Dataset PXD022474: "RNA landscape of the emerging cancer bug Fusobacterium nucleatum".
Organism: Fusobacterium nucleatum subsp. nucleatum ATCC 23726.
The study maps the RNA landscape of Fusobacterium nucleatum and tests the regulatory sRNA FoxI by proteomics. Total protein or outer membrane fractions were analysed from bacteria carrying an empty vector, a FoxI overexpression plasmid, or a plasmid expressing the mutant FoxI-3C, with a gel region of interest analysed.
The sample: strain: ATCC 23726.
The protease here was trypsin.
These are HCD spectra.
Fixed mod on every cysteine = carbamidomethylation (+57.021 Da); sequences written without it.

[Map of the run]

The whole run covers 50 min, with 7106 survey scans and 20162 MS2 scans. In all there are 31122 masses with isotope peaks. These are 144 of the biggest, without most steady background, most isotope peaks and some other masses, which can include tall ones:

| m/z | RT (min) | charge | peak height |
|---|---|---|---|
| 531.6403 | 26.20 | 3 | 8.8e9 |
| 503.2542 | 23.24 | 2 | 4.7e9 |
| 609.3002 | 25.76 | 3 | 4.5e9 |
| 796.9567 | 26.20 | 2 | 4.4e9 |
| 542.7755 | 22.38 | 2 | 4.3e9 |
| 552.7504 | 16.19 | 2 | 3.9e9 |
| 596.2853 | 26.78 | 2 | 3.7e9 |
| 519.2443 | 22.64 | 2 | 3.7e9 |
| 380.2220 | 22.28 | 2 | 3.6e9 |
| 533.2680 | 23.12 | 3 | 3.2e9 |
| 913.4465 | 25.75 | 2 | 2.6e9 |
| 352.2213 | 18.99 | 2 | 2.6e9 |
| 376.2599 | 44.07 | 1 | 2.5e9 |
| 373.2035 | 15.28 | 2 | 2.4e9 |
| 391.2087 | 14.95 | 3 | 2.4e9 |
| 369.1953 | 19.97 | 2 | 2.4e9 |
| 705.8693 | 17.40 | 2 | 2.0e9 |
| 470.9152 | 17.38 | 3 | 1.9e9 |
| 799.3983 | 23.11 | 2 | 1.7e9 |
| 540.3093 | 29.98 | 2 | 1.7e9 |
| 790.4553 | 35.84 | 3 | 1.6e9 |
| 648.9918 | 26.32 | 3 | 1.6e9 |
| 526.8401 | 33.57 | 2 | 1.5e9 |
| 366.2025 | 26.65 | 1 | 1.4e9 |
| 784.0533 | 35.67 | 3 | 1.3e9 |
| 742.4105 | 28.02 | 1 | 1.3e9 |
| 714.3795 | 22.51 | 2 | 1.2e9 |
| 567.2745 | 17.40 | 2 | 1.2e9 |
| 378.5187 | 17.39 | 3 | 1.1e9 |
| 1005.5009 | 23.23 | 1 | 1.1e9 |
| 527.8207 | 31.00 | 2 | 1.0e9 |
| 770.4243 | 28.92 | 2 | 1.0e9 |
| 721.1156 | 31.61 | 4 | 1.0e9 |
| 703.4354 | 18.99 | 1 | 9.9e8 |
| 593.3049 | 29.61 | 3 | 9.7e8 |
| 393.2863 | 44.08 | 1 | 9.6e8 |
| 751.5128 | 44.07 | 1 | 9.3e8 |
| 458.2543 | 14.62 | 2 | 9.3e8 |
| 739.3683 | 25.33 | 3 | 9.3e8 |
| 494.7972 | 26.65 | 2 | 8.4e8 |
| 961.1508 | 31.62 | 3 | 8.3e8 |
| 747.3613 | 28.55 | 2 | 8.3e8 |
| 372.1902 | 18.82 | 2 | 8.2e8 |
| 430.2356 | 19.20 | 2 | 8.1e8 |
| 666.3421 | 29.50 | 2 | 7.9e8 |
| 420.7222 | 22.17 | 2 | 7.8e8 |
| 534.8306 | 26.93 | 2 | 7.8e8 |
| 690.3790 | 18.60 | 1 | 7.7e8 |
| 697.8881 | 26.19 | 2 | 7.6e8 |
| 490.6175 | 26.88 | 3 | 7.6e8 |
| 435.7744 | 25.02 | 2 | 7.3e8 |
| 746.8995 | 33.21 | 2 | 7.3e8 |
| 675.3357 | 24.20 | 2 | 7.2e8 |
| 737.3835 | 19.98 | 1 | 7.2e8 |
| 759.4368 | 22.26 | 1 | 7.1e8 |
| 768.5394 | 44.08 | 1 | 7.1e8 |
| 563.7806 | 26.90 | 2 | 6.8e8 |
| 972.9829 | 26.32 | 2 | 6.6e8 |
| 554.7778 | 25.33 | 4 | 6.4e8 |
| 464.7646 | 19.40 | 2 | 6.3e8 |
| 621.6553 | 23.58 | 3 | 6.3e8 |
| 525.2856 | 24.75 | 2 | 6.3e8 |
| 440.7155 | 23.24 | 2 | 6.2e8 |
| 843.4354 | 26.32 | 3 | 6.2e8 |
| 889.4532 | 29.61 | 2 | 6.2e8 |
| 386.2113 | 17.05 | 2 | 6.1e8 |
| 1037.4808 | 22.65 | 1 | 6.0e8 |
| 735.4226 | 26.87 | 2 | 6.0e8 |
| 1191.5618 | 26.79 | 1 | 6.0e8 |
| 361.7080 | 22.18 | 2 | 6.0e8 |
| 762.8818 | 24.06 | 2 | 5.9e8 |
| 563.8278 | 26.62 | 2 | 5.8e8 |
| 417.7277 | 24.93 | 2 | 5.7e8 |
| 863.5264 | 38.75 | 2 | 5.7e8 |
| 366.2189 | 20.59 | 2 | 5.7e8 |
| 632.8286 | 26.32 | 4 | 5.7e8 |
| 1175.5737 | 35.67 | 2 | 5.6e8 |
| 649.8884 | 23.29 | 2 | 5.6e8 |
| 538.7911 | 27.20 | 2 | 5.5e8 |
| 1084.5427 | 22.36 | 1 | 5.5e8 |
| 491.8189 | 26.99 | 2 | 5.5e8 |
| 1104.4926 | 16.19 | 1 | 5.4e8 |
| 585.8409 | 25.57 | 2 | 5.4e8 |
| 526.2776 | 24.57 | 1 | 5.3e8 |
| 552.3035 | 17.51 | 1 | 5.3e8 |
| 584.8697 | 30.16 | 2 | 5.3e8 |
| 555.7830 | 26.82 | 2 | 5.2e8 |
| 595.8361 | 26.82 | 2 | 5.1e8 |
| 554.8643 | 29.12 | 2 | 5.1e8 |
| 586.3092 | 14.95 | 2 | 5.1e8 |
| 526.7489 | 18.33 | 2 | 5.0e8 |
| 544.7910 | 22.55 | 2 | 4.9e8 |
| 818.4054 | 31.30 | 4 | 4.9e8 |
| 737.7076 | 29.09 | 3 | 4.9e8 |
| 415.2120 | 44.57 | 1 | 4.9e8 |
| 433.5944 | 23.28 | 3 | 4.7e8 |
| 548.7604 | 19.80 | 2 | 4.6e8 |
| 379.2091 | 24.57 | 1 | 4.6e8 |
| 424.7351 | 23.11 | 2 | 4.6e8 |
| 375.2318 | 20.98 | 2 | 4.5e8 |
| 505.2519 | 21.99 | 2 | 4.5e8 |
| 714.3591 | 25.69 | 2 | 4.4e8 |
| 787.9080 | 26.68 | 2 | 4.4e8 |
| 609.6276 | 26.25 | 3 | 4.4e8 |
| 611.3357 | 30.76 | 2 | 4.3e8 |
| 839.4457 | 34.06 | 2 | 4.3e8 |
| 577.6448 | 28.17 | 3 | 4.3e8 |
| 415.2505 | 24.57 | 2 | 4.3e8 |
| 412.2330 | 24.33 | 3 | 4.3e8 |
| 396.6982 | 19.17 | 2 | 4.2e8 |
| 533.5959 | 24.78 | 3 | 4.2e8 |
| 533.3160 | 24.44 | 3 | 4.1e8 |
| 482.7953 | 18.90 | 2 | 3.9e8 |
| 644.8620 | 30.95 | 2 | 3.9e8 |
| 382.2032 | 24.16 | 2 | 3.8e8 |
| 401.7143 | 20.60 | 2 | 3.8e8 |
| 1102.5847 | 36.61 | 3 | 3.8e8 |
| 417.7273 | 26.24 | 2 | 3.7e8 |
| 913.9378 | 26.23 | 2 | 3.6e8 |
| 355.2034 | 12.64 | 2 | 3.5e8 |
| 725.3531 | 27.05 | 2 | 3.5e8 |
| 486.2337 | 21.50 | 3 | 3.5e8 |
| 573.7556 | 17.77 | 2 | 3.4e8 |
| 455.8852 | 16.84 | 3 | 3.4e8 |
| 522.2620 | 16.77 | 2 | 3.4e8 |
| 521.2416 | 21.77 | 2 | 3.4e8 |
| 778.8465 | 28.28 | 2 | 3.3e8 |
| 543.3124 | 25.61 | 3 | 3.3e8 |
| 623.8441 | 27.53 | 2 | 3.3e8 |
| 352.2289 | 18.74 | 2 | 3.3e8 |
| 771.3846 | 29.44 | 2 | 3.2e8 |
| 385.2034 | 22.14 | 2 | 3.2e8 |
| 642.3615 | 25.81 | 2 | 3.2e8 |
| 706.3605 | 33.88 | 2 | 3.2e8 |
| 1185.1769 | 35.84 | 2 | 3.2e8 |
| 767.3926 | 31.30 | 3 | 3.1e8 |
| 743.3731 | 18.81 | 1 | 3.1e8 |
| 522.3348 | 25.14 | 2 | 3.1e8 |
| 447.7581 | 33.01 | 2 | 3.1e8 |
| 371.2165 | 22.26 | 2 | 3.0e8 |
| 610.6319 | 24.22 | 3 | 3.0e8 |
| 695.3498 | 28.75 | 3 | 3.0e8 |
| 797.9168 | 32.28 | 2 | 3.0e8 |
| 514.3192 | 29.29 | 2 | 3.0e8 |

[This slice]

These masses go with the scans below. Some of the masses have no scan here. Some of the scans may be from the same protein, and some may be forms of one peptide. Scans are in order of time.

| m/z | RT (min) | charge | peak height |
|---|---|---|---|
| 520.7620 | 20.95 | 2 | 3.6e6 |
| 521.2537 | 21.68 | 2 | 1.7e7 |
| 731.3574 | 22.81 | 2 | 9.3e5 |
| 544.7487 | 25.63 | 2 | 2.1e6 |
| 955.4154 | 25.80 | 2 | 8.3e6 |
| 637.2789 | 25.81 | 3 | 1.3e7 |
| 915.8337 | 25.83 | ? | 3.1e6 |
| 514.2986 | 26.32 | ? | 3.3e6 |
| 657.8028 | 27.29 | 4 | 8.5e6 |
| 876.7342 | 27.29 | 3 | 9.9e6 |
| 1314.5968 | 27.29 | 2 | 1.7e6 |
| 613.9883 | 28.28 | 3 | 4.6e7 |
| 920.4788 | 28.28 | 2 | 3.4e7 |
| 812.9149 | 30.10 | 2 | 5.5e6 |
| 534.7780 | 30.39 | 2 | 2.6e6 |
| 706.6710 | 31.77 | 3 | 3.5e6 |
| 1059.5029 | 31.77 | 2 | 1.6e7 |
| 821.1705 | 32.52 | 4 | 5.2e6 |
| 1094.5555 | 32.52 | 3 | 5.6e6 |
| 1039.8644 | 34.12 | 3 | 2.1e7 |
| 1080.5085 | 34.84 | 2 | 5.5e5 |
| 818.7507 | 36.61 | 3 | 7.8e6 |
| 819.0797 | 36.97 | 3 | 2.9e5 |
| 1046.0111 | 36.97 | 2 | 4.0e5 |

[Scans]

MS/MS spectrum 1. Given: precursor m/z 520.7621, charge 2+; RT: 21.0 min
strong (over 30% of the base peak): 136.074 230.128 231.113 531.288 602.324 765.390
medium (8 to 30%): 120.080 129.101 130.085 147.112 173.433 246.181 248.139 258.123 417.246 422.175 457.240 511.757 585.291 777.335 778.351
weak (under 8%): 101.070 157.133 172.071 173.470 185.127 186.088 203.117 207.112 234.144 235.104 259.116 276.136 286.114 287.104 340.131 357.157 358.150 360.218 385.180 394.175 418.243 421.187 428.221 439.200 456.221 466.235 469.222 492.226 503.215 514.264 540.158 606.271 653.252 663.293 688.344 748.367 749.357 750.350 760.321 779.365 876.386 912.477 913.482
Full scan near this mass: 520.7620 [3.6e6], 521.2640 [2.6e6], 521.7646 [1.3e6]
Fragment matches: 147.11 y1+, 246.18 y2+, 360.22 y3+, 417.25 y4+, 531.29 y5+, 602.32 y6+, 765.39 y7+, 276.14 b2+, 439.20 b3+, 129.10 y1-H2O+, 130.09 y1-NH3+, 514.26 y5-NH3+, 585.29 y6-NH3+, 748.37 y7-NH3+, 258.12 b2-H2O+, 421.19 b3-H2O+, 422.18 b3-NH3+, 492.23 b4-H2O+, 606.27 b5-H2O+, 663.29 b6-H2O+, 777.34 b7-H2O+, 876.39 b8-H2O+, 101.07 a1+, 248.14 a2+, 511.76 precursor-H2O++, 172.07 internal NG, 186.09 internal AN, 286.11 internal NGN, 385.18 internal NGNV, 120.08 imm(F), 136.07 imm(Y)
Sequence: QFYANGNVK
How sure: 0.99

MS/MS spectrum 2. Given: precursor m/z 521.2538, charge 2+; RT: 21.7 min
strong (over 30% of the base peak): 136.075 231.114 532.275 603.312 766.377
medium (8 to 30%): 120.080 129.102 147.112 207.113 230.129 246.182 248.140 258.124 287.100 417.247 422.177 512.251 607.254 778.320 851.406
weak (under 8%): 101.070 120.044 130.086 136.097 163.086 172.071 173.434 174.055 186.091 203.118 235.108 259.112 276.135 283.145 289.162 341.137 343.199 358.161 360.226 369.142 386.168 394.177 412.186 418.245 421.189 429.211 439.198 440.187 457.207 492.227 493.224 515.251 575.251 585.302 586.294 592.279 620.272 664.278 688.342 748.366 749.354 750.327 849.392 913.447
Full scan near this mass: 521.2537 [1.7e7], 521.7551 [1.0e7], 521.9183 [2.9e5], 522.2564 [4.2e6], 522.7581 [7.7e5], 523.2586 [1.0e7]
Relative to scan 1, this peptide measures about 0.98 Da heavier. Shared peaks include that scan's b2+, b3+, y1+, y2+, y3+ and y4+. Shifted by that mass: scan 1's y5+ to 532.28, y6+ to 603.31, y7+ to 766.38.
Fragment matches: 147.11 y1+, 246.18 y2+, 360.23 y3+, 417.25 y4+, 532.28 y5+, 603.31 y6+, 766.38 y7+, 913.45 y8+, 276.14 b2+, 439.20 b3+, 129.10 y1-H2O+, 130.09 y1-NH3+, 343.20 y3-NH3+, 515.25 y5-NH3+, 749.35 y7-NH3+, 258.12 b2-H2O+, 259.11 b2-NH3+, 421.19 b3-H2O+, 422.18 b3-NH3+, 492.23 b4-H2O+, 607.25 b5-H2O+, 664.28 b6-H2O+, 778.32 b7-H2O+, 101.07 a1+, 248.14 a2+, 512.25 precursor-H2O++, 172.07 internal GN, 207.11 internal YA-CO, 235.11 internal YA, 287.10 internal N(deam)GN, 386.17 internal N(deam)GNV, 120.08 imm(F), 136.08 imm(Y)
Sequence: QFYAN(deam)GNVK
How sure: 0.99

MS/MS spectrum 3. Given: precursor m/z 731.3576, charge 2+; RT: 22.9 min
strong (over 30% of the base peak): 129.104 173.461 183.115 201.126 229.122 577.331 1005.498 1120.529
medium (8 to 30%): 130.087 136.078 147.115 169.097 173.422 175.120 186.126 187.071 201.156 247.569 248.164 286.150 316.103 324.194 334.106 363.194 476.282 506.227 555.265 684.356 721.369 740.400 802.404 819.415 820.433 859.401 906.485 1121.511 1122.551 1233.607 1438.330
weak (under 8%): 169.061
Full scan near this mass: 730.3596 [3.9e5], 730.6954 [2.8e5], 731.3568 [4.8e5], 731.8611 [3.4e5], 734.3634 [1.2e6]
Fragment matches: 147.12 y1+, 248.16 y2+, 363.19 y3+, 476.28 y4+, 577.33 y5+, 1005.50 y9+, 1120.53 y10+, 1233.61 y11+, 229.12 b2+, 129.10 y1-H2O+, 130.09 y1-NH3+, 802.40 y7-NH3+, 324.19 b3-H2O+, 201.13 a2+
Sequence: EVLDGENQTLN(deam)TK
How sure: 0.99

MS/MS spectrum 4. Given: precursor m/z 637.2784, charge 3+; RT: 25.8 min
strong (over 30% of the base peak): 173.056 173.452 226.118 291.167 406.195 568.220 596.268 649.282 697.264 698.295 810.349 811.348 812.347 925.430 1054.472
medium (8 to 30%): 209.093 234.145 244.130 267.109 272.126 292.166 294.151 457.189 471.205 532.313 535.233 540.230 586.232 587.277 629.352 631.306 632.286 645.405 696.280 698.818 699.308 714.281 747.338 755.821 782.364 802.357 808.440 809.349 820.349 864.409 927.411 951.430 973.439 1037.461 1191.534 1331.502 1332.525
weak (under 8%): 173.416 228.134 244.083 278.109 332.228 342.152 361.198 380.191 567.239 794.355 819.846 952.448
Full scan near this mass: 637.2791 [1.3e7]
Fragment matches: 234.15 y2+, 291.17 y3+, 406.20 y4+, 535.23 y5+, 649.28 y6+, 812.35 y7+, 925.43 y8+, 1054.47 y9+, 1191.53 y10+, 596.27 y10++, 755.82 y13++, 819.85 y14++, 173.06 b2+, 272.13 b3+, 810.35 b14++, 1037.46 y9-NH3+, 811.35 y14-NH3++, 244.13 a3+, 228.13 internal VQ, 267.11 internal HE, 380.19 internal HEI
Sequence: DGVQDGFHEIYNEDGSK
How sure: 0.99

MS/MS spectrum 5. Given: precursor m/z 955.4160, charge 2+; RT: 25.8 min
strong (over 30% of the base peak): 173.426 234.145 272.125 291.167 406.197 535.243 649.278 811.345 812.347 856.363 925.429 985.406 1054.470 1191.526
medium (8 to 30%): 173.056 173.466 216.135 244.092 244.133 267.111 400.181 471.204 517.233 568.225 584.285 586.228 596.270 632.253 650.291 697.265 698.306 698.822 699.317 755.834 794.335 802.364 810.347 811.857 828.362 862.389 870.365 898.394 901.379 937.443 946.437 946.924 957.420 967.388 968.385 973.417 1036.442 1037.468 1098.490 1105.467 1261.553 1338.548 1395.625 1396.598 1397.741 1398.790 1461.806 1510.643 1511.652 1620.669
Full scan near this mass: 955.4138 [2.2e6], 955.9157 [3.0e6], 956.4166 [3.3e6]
Same neutral mass as scan 4, in a different charge state and at about the same time. Shared peaks include scan 4's y5+, y6+, y7+, y8+, y9+, y10+, y10++ and y13++.
Fragment matches: 234.15 y2+, 291.17 y3+, 406.20 y4+, 535.24 y5+, 649.28 y6+, 812.35 y7+, 925.43 y8+, 1054.47 y9+, 1191.53 y10+, 596.27 y10++, 1395.63 y12+, 698.31 y12++, 1510.64 y13+, 755.83 y13++, 173.06 b2+, 272.13 b3+, 400.18 b4+, 856.36 b8+, 985.41 b9+, 1098.49 b10+, 1261.55 b11+, 810.35 b14++, 216.14 y2-H2O+, 517.23 y5-H2O+, 632.25 y6-NH3+, 794.34 y7-H2O+, 811.35 y14-NH3++, 967.39 b9-H2O+, 968.39 b9-NH3+, 244.13 a3+, 828.36 a8+, 244.09 internal QD, 267.11 internal HE, 471.20 internal GFHE, 1511.65 y13+ 13C
Sequence: DGVQDGFHEIYNEDGSK
How sure: 0.99

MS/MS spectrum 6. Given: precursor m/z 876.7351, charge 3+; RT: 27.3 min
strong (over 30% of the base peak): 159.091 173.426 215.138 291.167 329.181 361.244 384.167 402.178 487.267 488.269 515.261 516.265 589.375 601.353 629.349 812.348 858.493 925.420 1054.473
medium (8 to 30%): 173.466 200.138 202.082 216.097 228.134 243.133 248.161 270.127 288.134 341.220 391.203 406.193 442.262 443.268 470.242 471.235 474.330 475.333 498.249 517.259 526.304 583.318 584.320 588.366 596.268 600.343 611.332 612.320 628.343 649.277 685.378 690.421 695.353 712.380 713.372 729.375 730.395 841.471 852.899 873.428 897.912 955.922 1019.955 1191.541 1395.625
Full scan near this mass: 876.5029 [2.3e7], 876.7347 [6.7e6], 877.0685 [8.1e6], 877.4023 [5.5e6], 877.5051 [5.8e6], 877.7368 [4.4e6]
Against scan 5, this peptide measures about 718.37 Da heavier. The peaks in common include scan 5's y4+, y6+, y7+, y8+, y9+, y10+, y10++ and y12+.
Fragment matches: 291.17 y3+, 406.19 y4+, 649.28 y6+, 812.35 y7+, 925.42 y8+, 1054.47 y9+, 1191.54 y10+, 596.27 y10++, 1395.63 y12+, 897.91 y16++, 243.13 b2+, 215.14 a2+
Sequence: EISNFKDGVQDGFHEIYNEDGSK
How sure: 0.90

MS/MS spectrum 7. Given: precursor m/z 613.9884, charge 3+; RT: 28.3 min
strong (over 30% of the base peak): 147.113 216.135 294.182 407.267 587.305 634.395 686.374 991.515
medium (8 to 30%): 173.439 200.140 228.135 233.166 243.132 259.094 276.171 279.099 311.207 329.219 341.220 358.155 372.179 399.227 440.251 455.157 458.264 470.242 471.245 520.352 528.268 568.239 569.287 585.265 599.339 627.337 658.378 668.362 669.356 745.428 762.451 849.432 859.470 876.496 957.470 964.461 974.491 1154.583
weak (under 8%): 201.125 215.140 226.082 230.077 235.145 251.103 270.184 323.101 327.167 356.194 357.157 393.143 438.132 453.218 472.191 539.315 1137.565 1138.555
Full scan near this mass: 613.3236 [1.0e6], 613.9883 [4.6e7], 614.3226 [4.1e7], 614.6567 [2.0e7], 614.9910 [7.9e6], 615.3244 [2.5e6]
Fragment matches: 147.11 y1+, 294.18 y2+, 407.27 y3+, 520.35 y4+, 634.40 y5+, 762.45 y6+, 876.50 y7+, 991.52 y8+, 1154.58 y9+, 627.34 y10++, 216.14 b2+, 329.22 b3+, 458.26 b4+, 587.31 b5+, 686.37 b6+, 849.43 b7+, 964.46 b8+, 276.17 y2-H2O+, 745.43 y6-NH3+, 859.47 y7-NH3+, 974.49 y8-NH3+, 1137.57 y9-NH3+, 311.21 b3-H2O+, 440.25 b4-H2O+, 569.29 b5-H2O+, 668.36 b6-H2O+, 658.38 a6+, 200.14 internal NI-CO, 228.14 internal NI, 230.08 internal DN, 251.10 internal YD-CO, 259.09 internal EE, 279.10 internal YD, 341.22 internal NII, 356.19 internal QNI, 372.18 internal LEE, 393.14 internal YDN, 471.25 internal LEEV
Sequence: SKLEEVYDNQNIIFK
How sure: 0.99

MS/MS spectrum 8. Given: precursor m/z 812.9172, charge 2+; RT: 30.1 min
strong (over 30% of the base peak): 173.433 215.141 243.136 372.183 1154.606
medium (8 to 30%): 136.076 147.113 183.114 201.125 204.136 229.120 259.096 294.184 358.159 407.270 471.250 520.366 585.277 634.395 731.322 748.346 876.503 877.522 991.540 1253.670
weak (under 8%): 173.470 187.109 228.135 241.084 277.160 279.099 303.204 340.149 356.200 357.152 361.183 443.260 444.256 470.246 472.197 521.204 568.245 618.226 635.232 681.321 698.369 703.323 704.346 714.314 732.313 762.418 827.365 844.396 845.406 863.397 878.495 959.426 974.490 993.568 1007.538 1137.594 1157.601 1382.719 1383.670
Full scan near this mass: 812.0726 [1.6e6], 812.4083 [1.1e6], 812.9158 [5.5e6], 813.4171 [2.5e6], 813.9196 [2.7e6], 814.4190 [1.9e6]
Compared with scan 7, the neutral mass is about 215.12 Da lighter. Recurring here: scan 7's y1+, y2+, y3+, y5+, y7+ and y9+. Shifted by that mass: scan 7's b4+ to 243.14 (b2+ here), b5+ to 372.18 (b3+ here), b6+ to 471.25 (b4+ here).
Fragment matches: 147.11 y1+, 294.18 y2+, 407.27 y3+, 634.40 y5+, 876.50 y7+, 991.54 y8+, 1154.61 y9+, 1253.67 y10+, 1382.72 y11+, 243.14 b2+, 372.18 b3+, 471.25 b4+, 863.40 b7+, 277.16 y2-NH3+, 974.49 y8-NH3+, 731.32 b6-H2O+, 215.14 a2+, 201.13 internal EV-CO, 228.14 internal NI, 229.12 internal EV, 241.08 internal EE-H2O, 259.10 internal EE, 279.10 internal YD, 356.20 internal QNI, 521.20 internal YDNQ, 136.08 imm(Y)
Sequence: LEEVYDNQNIIFK
How sure: 0.99

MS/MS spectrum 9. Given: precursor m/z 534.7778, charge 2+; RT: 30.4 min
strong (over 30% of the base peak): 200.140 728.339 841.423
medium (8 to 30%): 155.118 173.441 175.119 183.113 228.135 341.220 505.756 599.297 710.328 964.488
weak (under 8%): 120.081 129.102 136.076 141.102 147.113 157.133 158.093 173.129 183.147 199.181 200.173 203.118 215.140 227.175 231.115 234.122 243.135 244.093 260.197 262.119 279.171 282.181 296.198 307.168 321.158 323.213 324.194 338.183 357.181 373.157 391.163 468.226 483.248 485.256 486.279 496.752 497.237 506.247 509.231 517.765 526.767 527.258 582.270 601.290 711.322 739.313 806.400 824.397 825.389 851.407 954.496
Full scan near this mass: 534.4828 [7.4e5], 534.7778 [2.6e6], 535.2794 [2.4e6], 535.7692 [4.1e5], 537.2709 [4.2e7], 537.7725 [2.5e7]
Fragment matches: 175.12 y1+, 338.18 y2+, 485.26 y3+, 599.30 y4+, 728.34 y5+, 841.42 y6+, 228.14 b2+, 341.22 b3+, 158.09 y1-NH3+, 321.16 y2-NH3+, 468.23 y3-NH3+, 582.27 y4-NH3+, 710.33 y5-H2O+, 824.40 y6-NH3+, 323.21 b3-H2O+, 324.19 b3-NH3+, 200.14 a2+, 199.18 internal LI-CO, 215.14 internal IE-CO, 227.18 internal LI, 243.14 internal IE, 244.09 internal EN, 262.12 internal NF, 357.18 internal IEN, 391.16 internal ENF, 120.08 imm(F), 136.08 imm(Y)
Sequence: NLIENFYR
How sure: 0.99

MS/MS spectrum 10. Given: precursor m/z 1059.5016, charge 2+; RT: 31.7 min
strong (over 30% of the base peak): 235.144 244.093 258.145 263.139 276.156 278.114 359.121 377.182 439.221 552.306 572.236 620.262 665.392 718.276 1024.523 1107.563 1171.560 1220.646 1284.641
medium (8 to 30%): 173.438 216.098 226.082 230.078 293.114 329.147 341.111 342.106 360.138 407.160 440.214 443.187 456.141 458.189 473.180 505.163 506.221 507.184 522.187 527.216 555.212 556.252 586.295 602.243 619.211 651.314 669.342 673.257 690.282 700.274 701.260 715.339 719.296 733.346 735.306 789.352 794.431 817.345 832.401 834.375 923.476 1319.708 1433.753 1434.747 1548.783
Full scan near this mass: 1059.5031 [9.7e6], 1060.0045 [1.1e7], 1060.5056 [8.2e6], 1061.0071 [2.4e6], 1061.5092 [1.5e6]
Fragment matches: 276.16 y2+, 439.22 y3+, 552.31 y4+, 665.39 y5+, 794.43 y6+, 923.48 y7+, 1024.52 y8+, 1171.56 y9+, 1284.64 y10+, 263.14 b2+, 377.18 b3+, 506.22 b4+, 735.31 b6+, 834.38 b7+, 258.15 y2-H2O+, 1107.56 y9-CH4SO+, 1220.65 y10-CH4SO+, 1319.71 y11-CH4SO+, 1433.75 y12-CH4SO+, 1548.78 y13-CH4SO+, 718.28 b6-NH3+, 817.35 b7-NH3+, 235.14 a2+, 216.10 internal NE-CO, 226.08 internal NE-H2O, 230.08 internal DN, 244.09 internal NE, 278.11 internal YN, 293.11 internal YE, 329.15 internal DNV, 341.11 internal NED-H2O, 359.12 internal NED, 407.16 internal YNE, 458.19 internal EDNV, 522.19 internal YNED, 1434.75 y12-CH4SO+ 13C
Sequence: VYNEDNVLM(ox)TEEILYEK
How sure: 0.99

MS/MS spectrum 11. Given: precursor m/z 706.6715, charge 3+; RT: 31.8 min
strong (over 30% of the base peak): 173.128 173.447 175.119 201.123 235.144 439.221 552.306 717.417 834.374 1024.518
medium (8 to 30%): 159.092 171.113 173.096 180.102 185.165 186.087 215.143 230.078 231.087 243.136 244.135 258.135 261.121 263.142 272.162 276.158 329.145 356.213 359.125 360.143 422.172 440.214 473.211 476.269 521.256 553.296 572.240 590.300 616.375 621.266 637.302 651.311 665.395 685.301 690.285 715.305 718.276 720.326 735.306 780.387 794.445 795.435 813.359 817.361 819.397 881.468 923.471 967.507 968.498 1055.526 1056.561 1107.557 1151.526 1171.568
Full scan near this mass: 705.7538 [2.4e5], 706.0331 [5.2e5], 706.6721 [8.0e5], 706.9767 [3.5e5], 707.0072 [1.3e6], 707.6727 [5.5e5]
The same neutral mass as scan 10, in a different charge state and at about the same time. Shared peaks include that scan's y2+, y3+, y4+, y5+, y6+, y7+, y8+ and y9+.
Fragment matches: 276.16 y2+, 439.22 y3+, 552.31 y4+, 665.40 y5+, 794.45 y6+, 923.47 y7+, 1024.52 y8+, 1171.57 y9+, 263.14 b2+, 621.27 b5+, 735.31 b6+, 834.37 b7+, 718.28 b6-NH3+, 817.36 b7-NH3+, 235.14 a2+, 359.13 internal NED, 360.14 internal TEE
Sequence: VYNEDNVLM(ox)TEEILYEK
How sure: 0.99

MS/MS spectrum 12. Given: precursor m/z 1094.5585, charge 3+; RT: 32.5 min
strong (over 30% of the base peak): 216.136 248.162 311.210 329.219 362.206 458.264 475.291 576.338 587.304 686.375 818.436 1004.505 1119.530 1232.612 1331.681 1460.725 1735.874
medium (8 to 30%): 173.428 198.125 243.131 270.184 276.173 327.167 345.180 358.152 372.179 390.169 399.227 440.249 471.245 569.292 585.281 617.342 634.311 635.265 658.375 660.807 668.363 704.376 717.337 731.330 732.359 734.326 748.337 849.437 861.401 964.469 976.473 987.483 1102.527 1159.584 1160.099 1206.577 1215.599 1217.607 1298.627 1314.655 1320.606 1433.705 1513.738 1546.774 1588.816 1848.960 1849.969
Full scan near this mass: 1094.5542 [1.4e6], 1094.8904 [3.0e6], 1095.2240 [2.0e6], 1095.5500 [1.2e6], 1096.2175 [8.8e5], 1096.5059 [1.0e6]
Compared with scan 7, this peptide measures about 1441.71 Da heavier. Recurring here: scan 7's b2+, b3+, b4+, b5+, b6+, b7+ and b8+. Moved by the same mass: scan 7's y1+ to 1588.82 (y14+ here), y2+ to 1735.87 (y15+ here), y3+ to 1848.96 (y16+ here).
Fragment matches: 248.16 y2+, 362.21 y3+, 475.29 y4+, 576.34 y5+, 818.44 y7+, 1004.51 y9+, 1119.53 y10+, 1232.61 y11+, 1331.68 y12+, 1460.73 y13+, 1588.82 y14+, 1735.87 y15+, 1848.96 y16+, 1159.58 y20++, 1298.63 y22++, 216.14 b2+, 329.22 b3+, 458.26 b4+, 587.30 b5+, 686.38 b6+, 849.44 b7+, 964.47 b8+, 1206.58 b10+, 1320.61 b11+, 660.81 b11++, 1433.71 b12+, 717.34 b12++, 1546.77 b13+, 345.18 y3-NH3+, 987.48 y9-NH3+, 1215.60 y11-NH3+, 1314.66 y12-NH3+, 198.13 b2-H2O+, 311.21 b3-H2O+, 440.25 b4-H2O+, 569.29 b5-H2O+, 668.36 b6-H2O+, 658.38 a6+, 276.17 internal FK, 372.18 internal LEE, 471.25 internal LEEV, 1849.97 y16+ 13C
Sequence: SKLEEVYDNQNIIFKEVLDGENQTLNTK
How sure: 0.99

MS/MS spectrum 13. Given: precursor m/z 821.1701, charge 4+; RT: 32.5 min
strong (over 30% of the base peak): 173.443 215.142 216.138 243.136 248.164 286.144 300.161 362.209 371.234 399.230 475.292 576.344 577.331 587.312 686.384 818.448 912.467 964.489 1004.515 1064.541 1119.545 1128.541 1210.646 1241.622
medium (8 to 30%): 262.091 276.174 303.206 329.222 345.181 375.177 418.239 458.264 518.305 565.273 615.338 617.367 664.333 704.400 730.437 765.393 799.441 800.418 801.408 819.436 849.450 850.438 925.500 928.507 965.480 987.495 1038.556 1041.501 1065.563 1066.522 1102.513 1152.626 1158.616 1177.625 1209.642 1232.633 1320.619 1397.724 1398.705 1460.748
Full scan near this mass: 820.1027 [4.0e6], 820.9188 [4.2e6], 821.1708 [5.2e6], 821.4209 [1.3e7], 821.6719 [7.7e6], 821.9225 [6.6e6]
The same neutral mass as scan 12, at another charge and at about the same time. Recurring here: scan 12's y3+, y4+, y5+, y7+, y9+, y10+, y11+ and y13+.
Fragment matches: 248.16 y2+, 362.21 y3+, 475.29 y4+, 576.34 y5+, 704.40 y6+, 818.45 y7+, 1004.52 y9+, 1119.55 y10+, 1232.63 y11+, 1460.75 y13+, 1038.56 y18++, 1065.56 y27+++, 216.14 b2+, 329.22 b3+, 458.26 b4+, 587.31 b5+, 686.38 b6+, 849.45 b7+, 964.49 b8+, 1320.62 b11+, 345.18 y3-NH3+, 801.41 y7-NH3+, 987.50 y9-NH3+, 1102.51 y10-NH3+, 765.39 b13-NH3++, 286.14 internal LDG, 371.23 internal KLE, 518.31 internal IFKE
Sequence: SKLEEVYDNQNIIFKEVLDGENQTLNTK
How sure: 0.99
Further peaks fit a co-eluting peptide: IEGVLSEFTVM(ox)DGVK, 2+, precursor 820.42. Ions: 243.14 b2+, 300.16 b3+, 303.21 y3+, 399.23 b4+, 418.24 y4+, 565.27 y5+, 912.47 y8+, 1041.50 y9+, 1128.54 y10+, 1241.62 y11+, 1397.72 y13+

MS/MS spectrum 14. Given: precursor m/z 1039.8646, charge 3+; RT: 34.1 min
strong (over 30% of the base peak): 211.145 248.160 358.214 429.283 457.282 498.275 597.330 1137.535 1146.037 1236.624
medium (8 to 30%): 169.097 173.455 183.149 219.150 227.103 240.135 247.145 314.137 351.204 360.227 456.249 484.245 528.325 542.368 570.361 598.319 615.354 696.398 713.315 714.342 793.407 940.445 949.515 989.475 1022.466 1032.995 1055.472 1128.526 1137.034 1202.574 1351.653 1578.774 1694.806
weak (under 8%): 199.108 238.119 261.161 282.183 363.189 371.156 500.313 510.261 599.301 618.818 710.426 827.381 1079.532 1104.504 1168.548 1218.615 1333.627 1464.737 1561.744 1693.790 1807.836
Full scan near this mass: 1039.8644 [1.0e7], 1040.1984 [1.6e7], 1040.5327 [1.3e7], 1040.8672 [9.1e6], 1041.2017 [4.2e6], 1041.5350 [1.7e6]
Fragment matches: -
Sequence: no confident match
A peptide near this m/z would explain some peaks: VSAPLFVIPESGLNDNLNGTERPVSFDTK, 3+, precursor 1039.54. Ions: 248.16 y2+, 363.19 y3+, 615.35 b6+, 793.41 y7+, 949.52 y8+, 1236.62 y11+

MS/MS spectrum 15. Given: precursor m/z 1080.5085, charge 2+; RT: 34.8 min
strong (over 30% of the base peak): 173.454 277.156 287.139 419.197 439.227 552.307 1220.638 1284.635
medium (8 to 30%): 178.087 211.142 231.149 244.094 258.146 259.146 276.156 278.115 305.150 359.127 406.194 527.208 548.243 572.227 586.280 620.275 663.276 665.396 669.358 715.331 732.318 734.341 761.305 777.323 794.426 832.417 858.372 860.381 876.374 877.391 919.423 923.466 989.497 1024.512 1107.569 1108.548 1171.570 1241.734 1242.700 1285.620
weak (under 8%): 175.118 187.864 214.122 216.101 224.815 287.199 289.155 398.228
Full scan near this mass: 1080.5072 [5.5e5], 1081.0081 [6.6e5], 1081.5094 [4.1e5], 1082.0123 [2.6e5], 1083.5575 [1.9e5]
Against scan 11, this peptide measures about 42.01 Da heavier. The peaks in common include that scan's y2+, y3+, y4+, y5+, y7+, y8+ and y9+. Moved by the same mass: scan 11's b2+ to 305.15, b7+ to 876.37.
Fragment matches: 276.16 y2+, 439.23 y3+, 552.31 y4+, 665.40 y5+, 794.43 y6+, 923.47 y7+, 1024.51 y8+, 1171.57 y9+, 586.28 y9++, 1284.64 y10+, 305.15 b2+, 419.20 b3+, 548.24 b4+, 876.37 b7+, 258.15 y2-H2O+, 1220.64 y10-CH4SO+, 919.42 y15-H2O++, 287.14 b2-H2O+, 858.37 b7-H2O+, 277.16 a2+, 244.09 internal NE, 278.12 internal YN, 406.19 internal LYE
Sequence: (ac)-VYNEDNVLM(ox)TEEILYEK
How sure: 0.85

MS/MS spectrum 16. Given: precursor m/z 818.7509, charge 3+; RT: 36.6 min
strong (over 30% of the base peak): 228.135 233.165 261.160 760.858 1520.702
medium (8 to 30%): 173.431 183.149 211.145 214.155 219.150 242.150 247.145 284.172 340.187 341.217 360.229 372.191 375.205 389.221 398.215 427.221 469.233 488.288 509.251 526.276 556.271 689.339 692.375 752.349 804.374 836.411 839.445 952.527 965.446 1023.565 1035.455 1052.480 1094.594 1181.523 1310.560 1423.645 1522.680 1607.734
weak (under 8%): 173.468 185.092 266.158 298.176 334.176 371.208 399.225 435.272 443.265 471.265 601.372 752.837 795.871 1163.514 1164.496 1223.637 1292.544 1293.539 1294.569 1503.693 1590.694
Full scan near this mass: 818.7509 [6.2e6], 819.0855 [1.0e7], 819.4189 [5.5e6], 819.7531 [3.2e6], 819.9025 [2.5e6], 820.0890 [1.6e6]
Fragment matches: 284.17 y2+, 398.22 y3+, 526.28 y4+, 689.34 y5+, 836.41 y6+, 965.45 y7+, 1052.48 y8+, 1181.52 y9+, 1310.56 y10+, 1423.65 y11+, 1520.70 y12+, 760.86 y12++, 1607.73 y13+, 804.37 y13++, 261.16 b2+, 360.23 b3+, 488.29 b4+, 601.37 b5+, 509.25 y4-NH3+, 1035.46 y8-NH3+, 1163.51 y9-H2O+, 1164.50 y9-NH3+, 1292.54 y10-H2O+, 1293.54 y10-NH3+, 1503.69 y12-NH3+, 752.35 y12-NH3++, 1590.69 y13-NH3+, 471.27 b4-NH3+, 233.17 a2+, 183.15 internal PL-CO, 185.09 internal SP, 211.15 internal PL, 214.16 internal QL-CO, 219.15 internal FV-CO, 228.14 internal VQ, 242.15 internal QL, 247.15 internal FV, 298.18 internal SPL, 334.18 internal FVS, 340.19 internal PLE, 341.22 internal VQL, 375.21 internal FVQ, 389.22 internal QLF, 427.22 internal SPLE, 469.23 internal PLEE
Sequence: LFVQLFVSPLEESEFYQNHK
How sure: 0.99
Further peaks fit a co-eluting peptide: GGAGGDEAALFAADLFR, 2+, precursor 819.40. Ions: 435.27 y3+, 692.38 y6+, 839.45 y7+, 952.53 y8+, 1023.57 y9+, 1094.59 y10+, 1223.64 y11+

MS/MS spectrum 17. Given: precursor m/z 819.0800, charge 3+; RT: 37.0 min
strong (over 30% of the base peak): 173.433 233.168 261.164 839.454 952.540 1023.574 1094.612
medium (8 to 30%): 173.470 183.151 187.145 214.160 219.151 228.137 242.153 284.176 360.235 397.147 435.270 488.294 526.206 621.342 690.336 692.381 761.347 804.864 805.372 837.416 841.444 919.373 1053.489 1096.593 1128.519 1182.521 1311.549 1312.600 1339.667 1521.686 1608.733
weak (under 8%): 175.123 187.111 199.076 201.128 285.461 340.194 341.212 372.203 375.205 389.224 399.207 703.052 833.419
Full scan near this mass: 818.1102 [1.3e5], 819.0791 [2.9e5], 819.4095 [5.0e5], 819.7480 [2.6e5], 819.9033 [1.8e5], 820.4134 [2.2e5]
Compared with scan 16, this peptide measures about 0.99 Da heavier. The peaks in common include that scan's b2+, b3+, b4+ and y2+. Moved by the same mass: that scan's y3+ to 399.21, y5+ to 690.34, y8+ to 1053.49, y9+ to 1182.52, y10+ to 1311.55.
Fragment matches: 284.18 y2+, 399.21 y3+, 690.34 y5+, 1053.49 y8+, 1182.52 y9+, 1311.55 y10+, 1521.69 y12+, 761.35 y12++, 1608.73 y13+, 804.86 y13++, 261.16 b2+, 360.24 b3+, 488.29 b4+, 233.17 a2+, 375.21 internal FVQ, 389.22 internal QLF, 805.37 y13++ 13C
Sequence: LFVQLFVSPLEESEFYQN(deam)HK
How sure: 0.90

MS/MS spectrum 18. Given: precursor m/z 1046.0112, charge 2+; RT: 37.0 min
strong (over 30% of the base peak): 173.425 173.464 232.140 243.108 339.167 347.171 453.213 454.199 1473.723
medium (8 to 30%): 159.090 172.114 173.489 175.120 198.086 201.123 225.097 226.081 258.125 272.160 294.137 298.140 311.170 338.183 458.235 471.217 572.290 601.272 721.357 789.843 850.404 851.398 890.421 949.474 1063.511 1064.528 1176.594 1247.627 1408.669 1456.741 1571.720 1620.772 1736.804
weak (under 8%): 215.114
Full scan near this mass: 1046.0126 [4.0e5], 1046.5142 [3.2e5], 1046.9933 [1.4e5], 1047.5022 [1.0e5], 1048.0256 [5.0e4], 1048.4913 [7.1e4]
Fragment matches: 175.12 y1+, 232.14 y2+, 347.17 y3+, 721.36 y6+, 850.40 y7+, 949.47 y8+, 1063.51 y9+, 1176.59 y10+, 1247.63 y11+, 1473.72 y13+, 1620.77 y14+, 243.11 b2+, 471.22 b4+, 225.10 b2-H2O+, 226.08 b2-NH3+, 338.18 b3-H2O+, 339.17 b3-NH3+, 453.21 b4-H2O+, 454.20 b4-NH3+, 601.27 b5-NH3+, 215.11 a2+, 298.14 internal PEA
Sequence: QNIDFPEALNVENFLDGR
How sure: 0.99

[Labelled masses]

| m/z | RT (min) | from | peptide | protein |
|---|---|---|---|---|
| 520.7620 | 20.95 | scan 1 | QFYANGNVK | MORN repeat protein (D5RAH8) |
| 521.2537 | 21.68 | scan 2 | QFYAN(deam)GNVK | MORN repeat protein (D5RAH8) |
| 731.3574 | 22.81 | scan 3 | EVLDGENQTLN(deam)TK | MORN repeat protein (D5RAH8) |
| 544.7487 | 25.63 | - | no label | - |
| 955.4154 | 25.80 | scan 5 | DGVQDGFHEIYNEDGSK | MORN repeat protein (D5RAH8) |
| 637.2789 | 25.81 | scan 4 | DGVQDGFHEIYNEDGSK | MORN repeat protein (D5RAH8) |
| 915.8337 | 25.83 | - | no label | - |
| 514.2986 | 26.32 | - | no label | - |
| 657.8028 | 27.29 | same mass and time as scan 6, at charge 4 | EISNFKDGVQDGFHEIYNEDGSK | MORN repeat protein (D5RAH8) |
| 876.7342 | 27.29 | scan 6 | EISNFKDGVQDGFHEIYNEDGSK | MORN repeat protein (D5RAH8) |
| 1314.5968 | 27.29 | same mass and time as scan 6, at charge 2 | EISNFKDGVQDGFHEIYNEDGSK | MORN repeat protein (D5RAH8) |
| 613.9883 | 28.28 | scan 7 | SKLEEVYDNQNIIFK | MORN repeat protein (D5RAH8) |
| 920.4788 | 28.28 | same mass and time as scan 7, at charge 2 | SKLEEVYDNQNIIFK | MORN repeat protein (D5RAH8) |
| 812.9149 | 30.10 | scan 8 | LEEVYDNQNIIFK | MORN repeat protein (D5RAH8) |
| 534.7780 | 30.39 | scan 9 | NLIENFYR | trkA |
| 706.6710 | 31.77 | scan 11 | VYNEDNVLM(ox)TEEILYEK | MORN repeat protein (D5RAH8) |
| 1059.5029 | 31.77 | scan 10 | VYNEDNVLM(ox)TEEILYEK | MORN repeat protein (D5RAH8) |
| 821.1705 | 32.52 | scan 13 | SKLEEVYDNQNIIFKEVLDGENQTLNTK | MORN repeat protein (D5RAH8) |
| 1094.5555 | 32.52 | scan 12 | SKLEEVYDNQNIIFKEVLDGENQTLNTK | MORN repeat protein (D5RAH8) |
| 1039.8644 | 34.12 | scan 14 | no label | - |
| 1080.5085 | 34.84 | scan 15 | (ac)-VYNEDNVLM(ox)TEEILYEK | MORN repeat protein (D5RAH8) |
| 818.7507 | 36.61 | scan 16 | LFVQLFVSPLEESEFYQNHK | MORN repeat protein (D5RAH8) |
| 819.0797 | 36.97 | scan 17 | LFVQLFVSPLEESEFYQN(deam)HK | MORN repeat protein (D5RAH8) |
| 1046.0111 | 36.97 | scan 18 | QNIDFPEALNVENFLDGR | trkA (or a close relative) |

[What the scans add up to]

- Scans 1, 2, 3, 4, 5, 6, 7, 8, 10, 11, 12, 13, 15, 16 and 17: 9 peptides of MORN repeat protein (HMPREF0397_0213, D5RAH8). These scans cover residues 189-253 and 263-294 of its 368 residues.
- Scans 9 and 18: 2 peptides of Trk system potassium uptake protein TrkA (trkA, D5RB08). These scans cover residues 132-149 and 368-375 of its 452 residues. 1 of the peptides could also come from a close relative.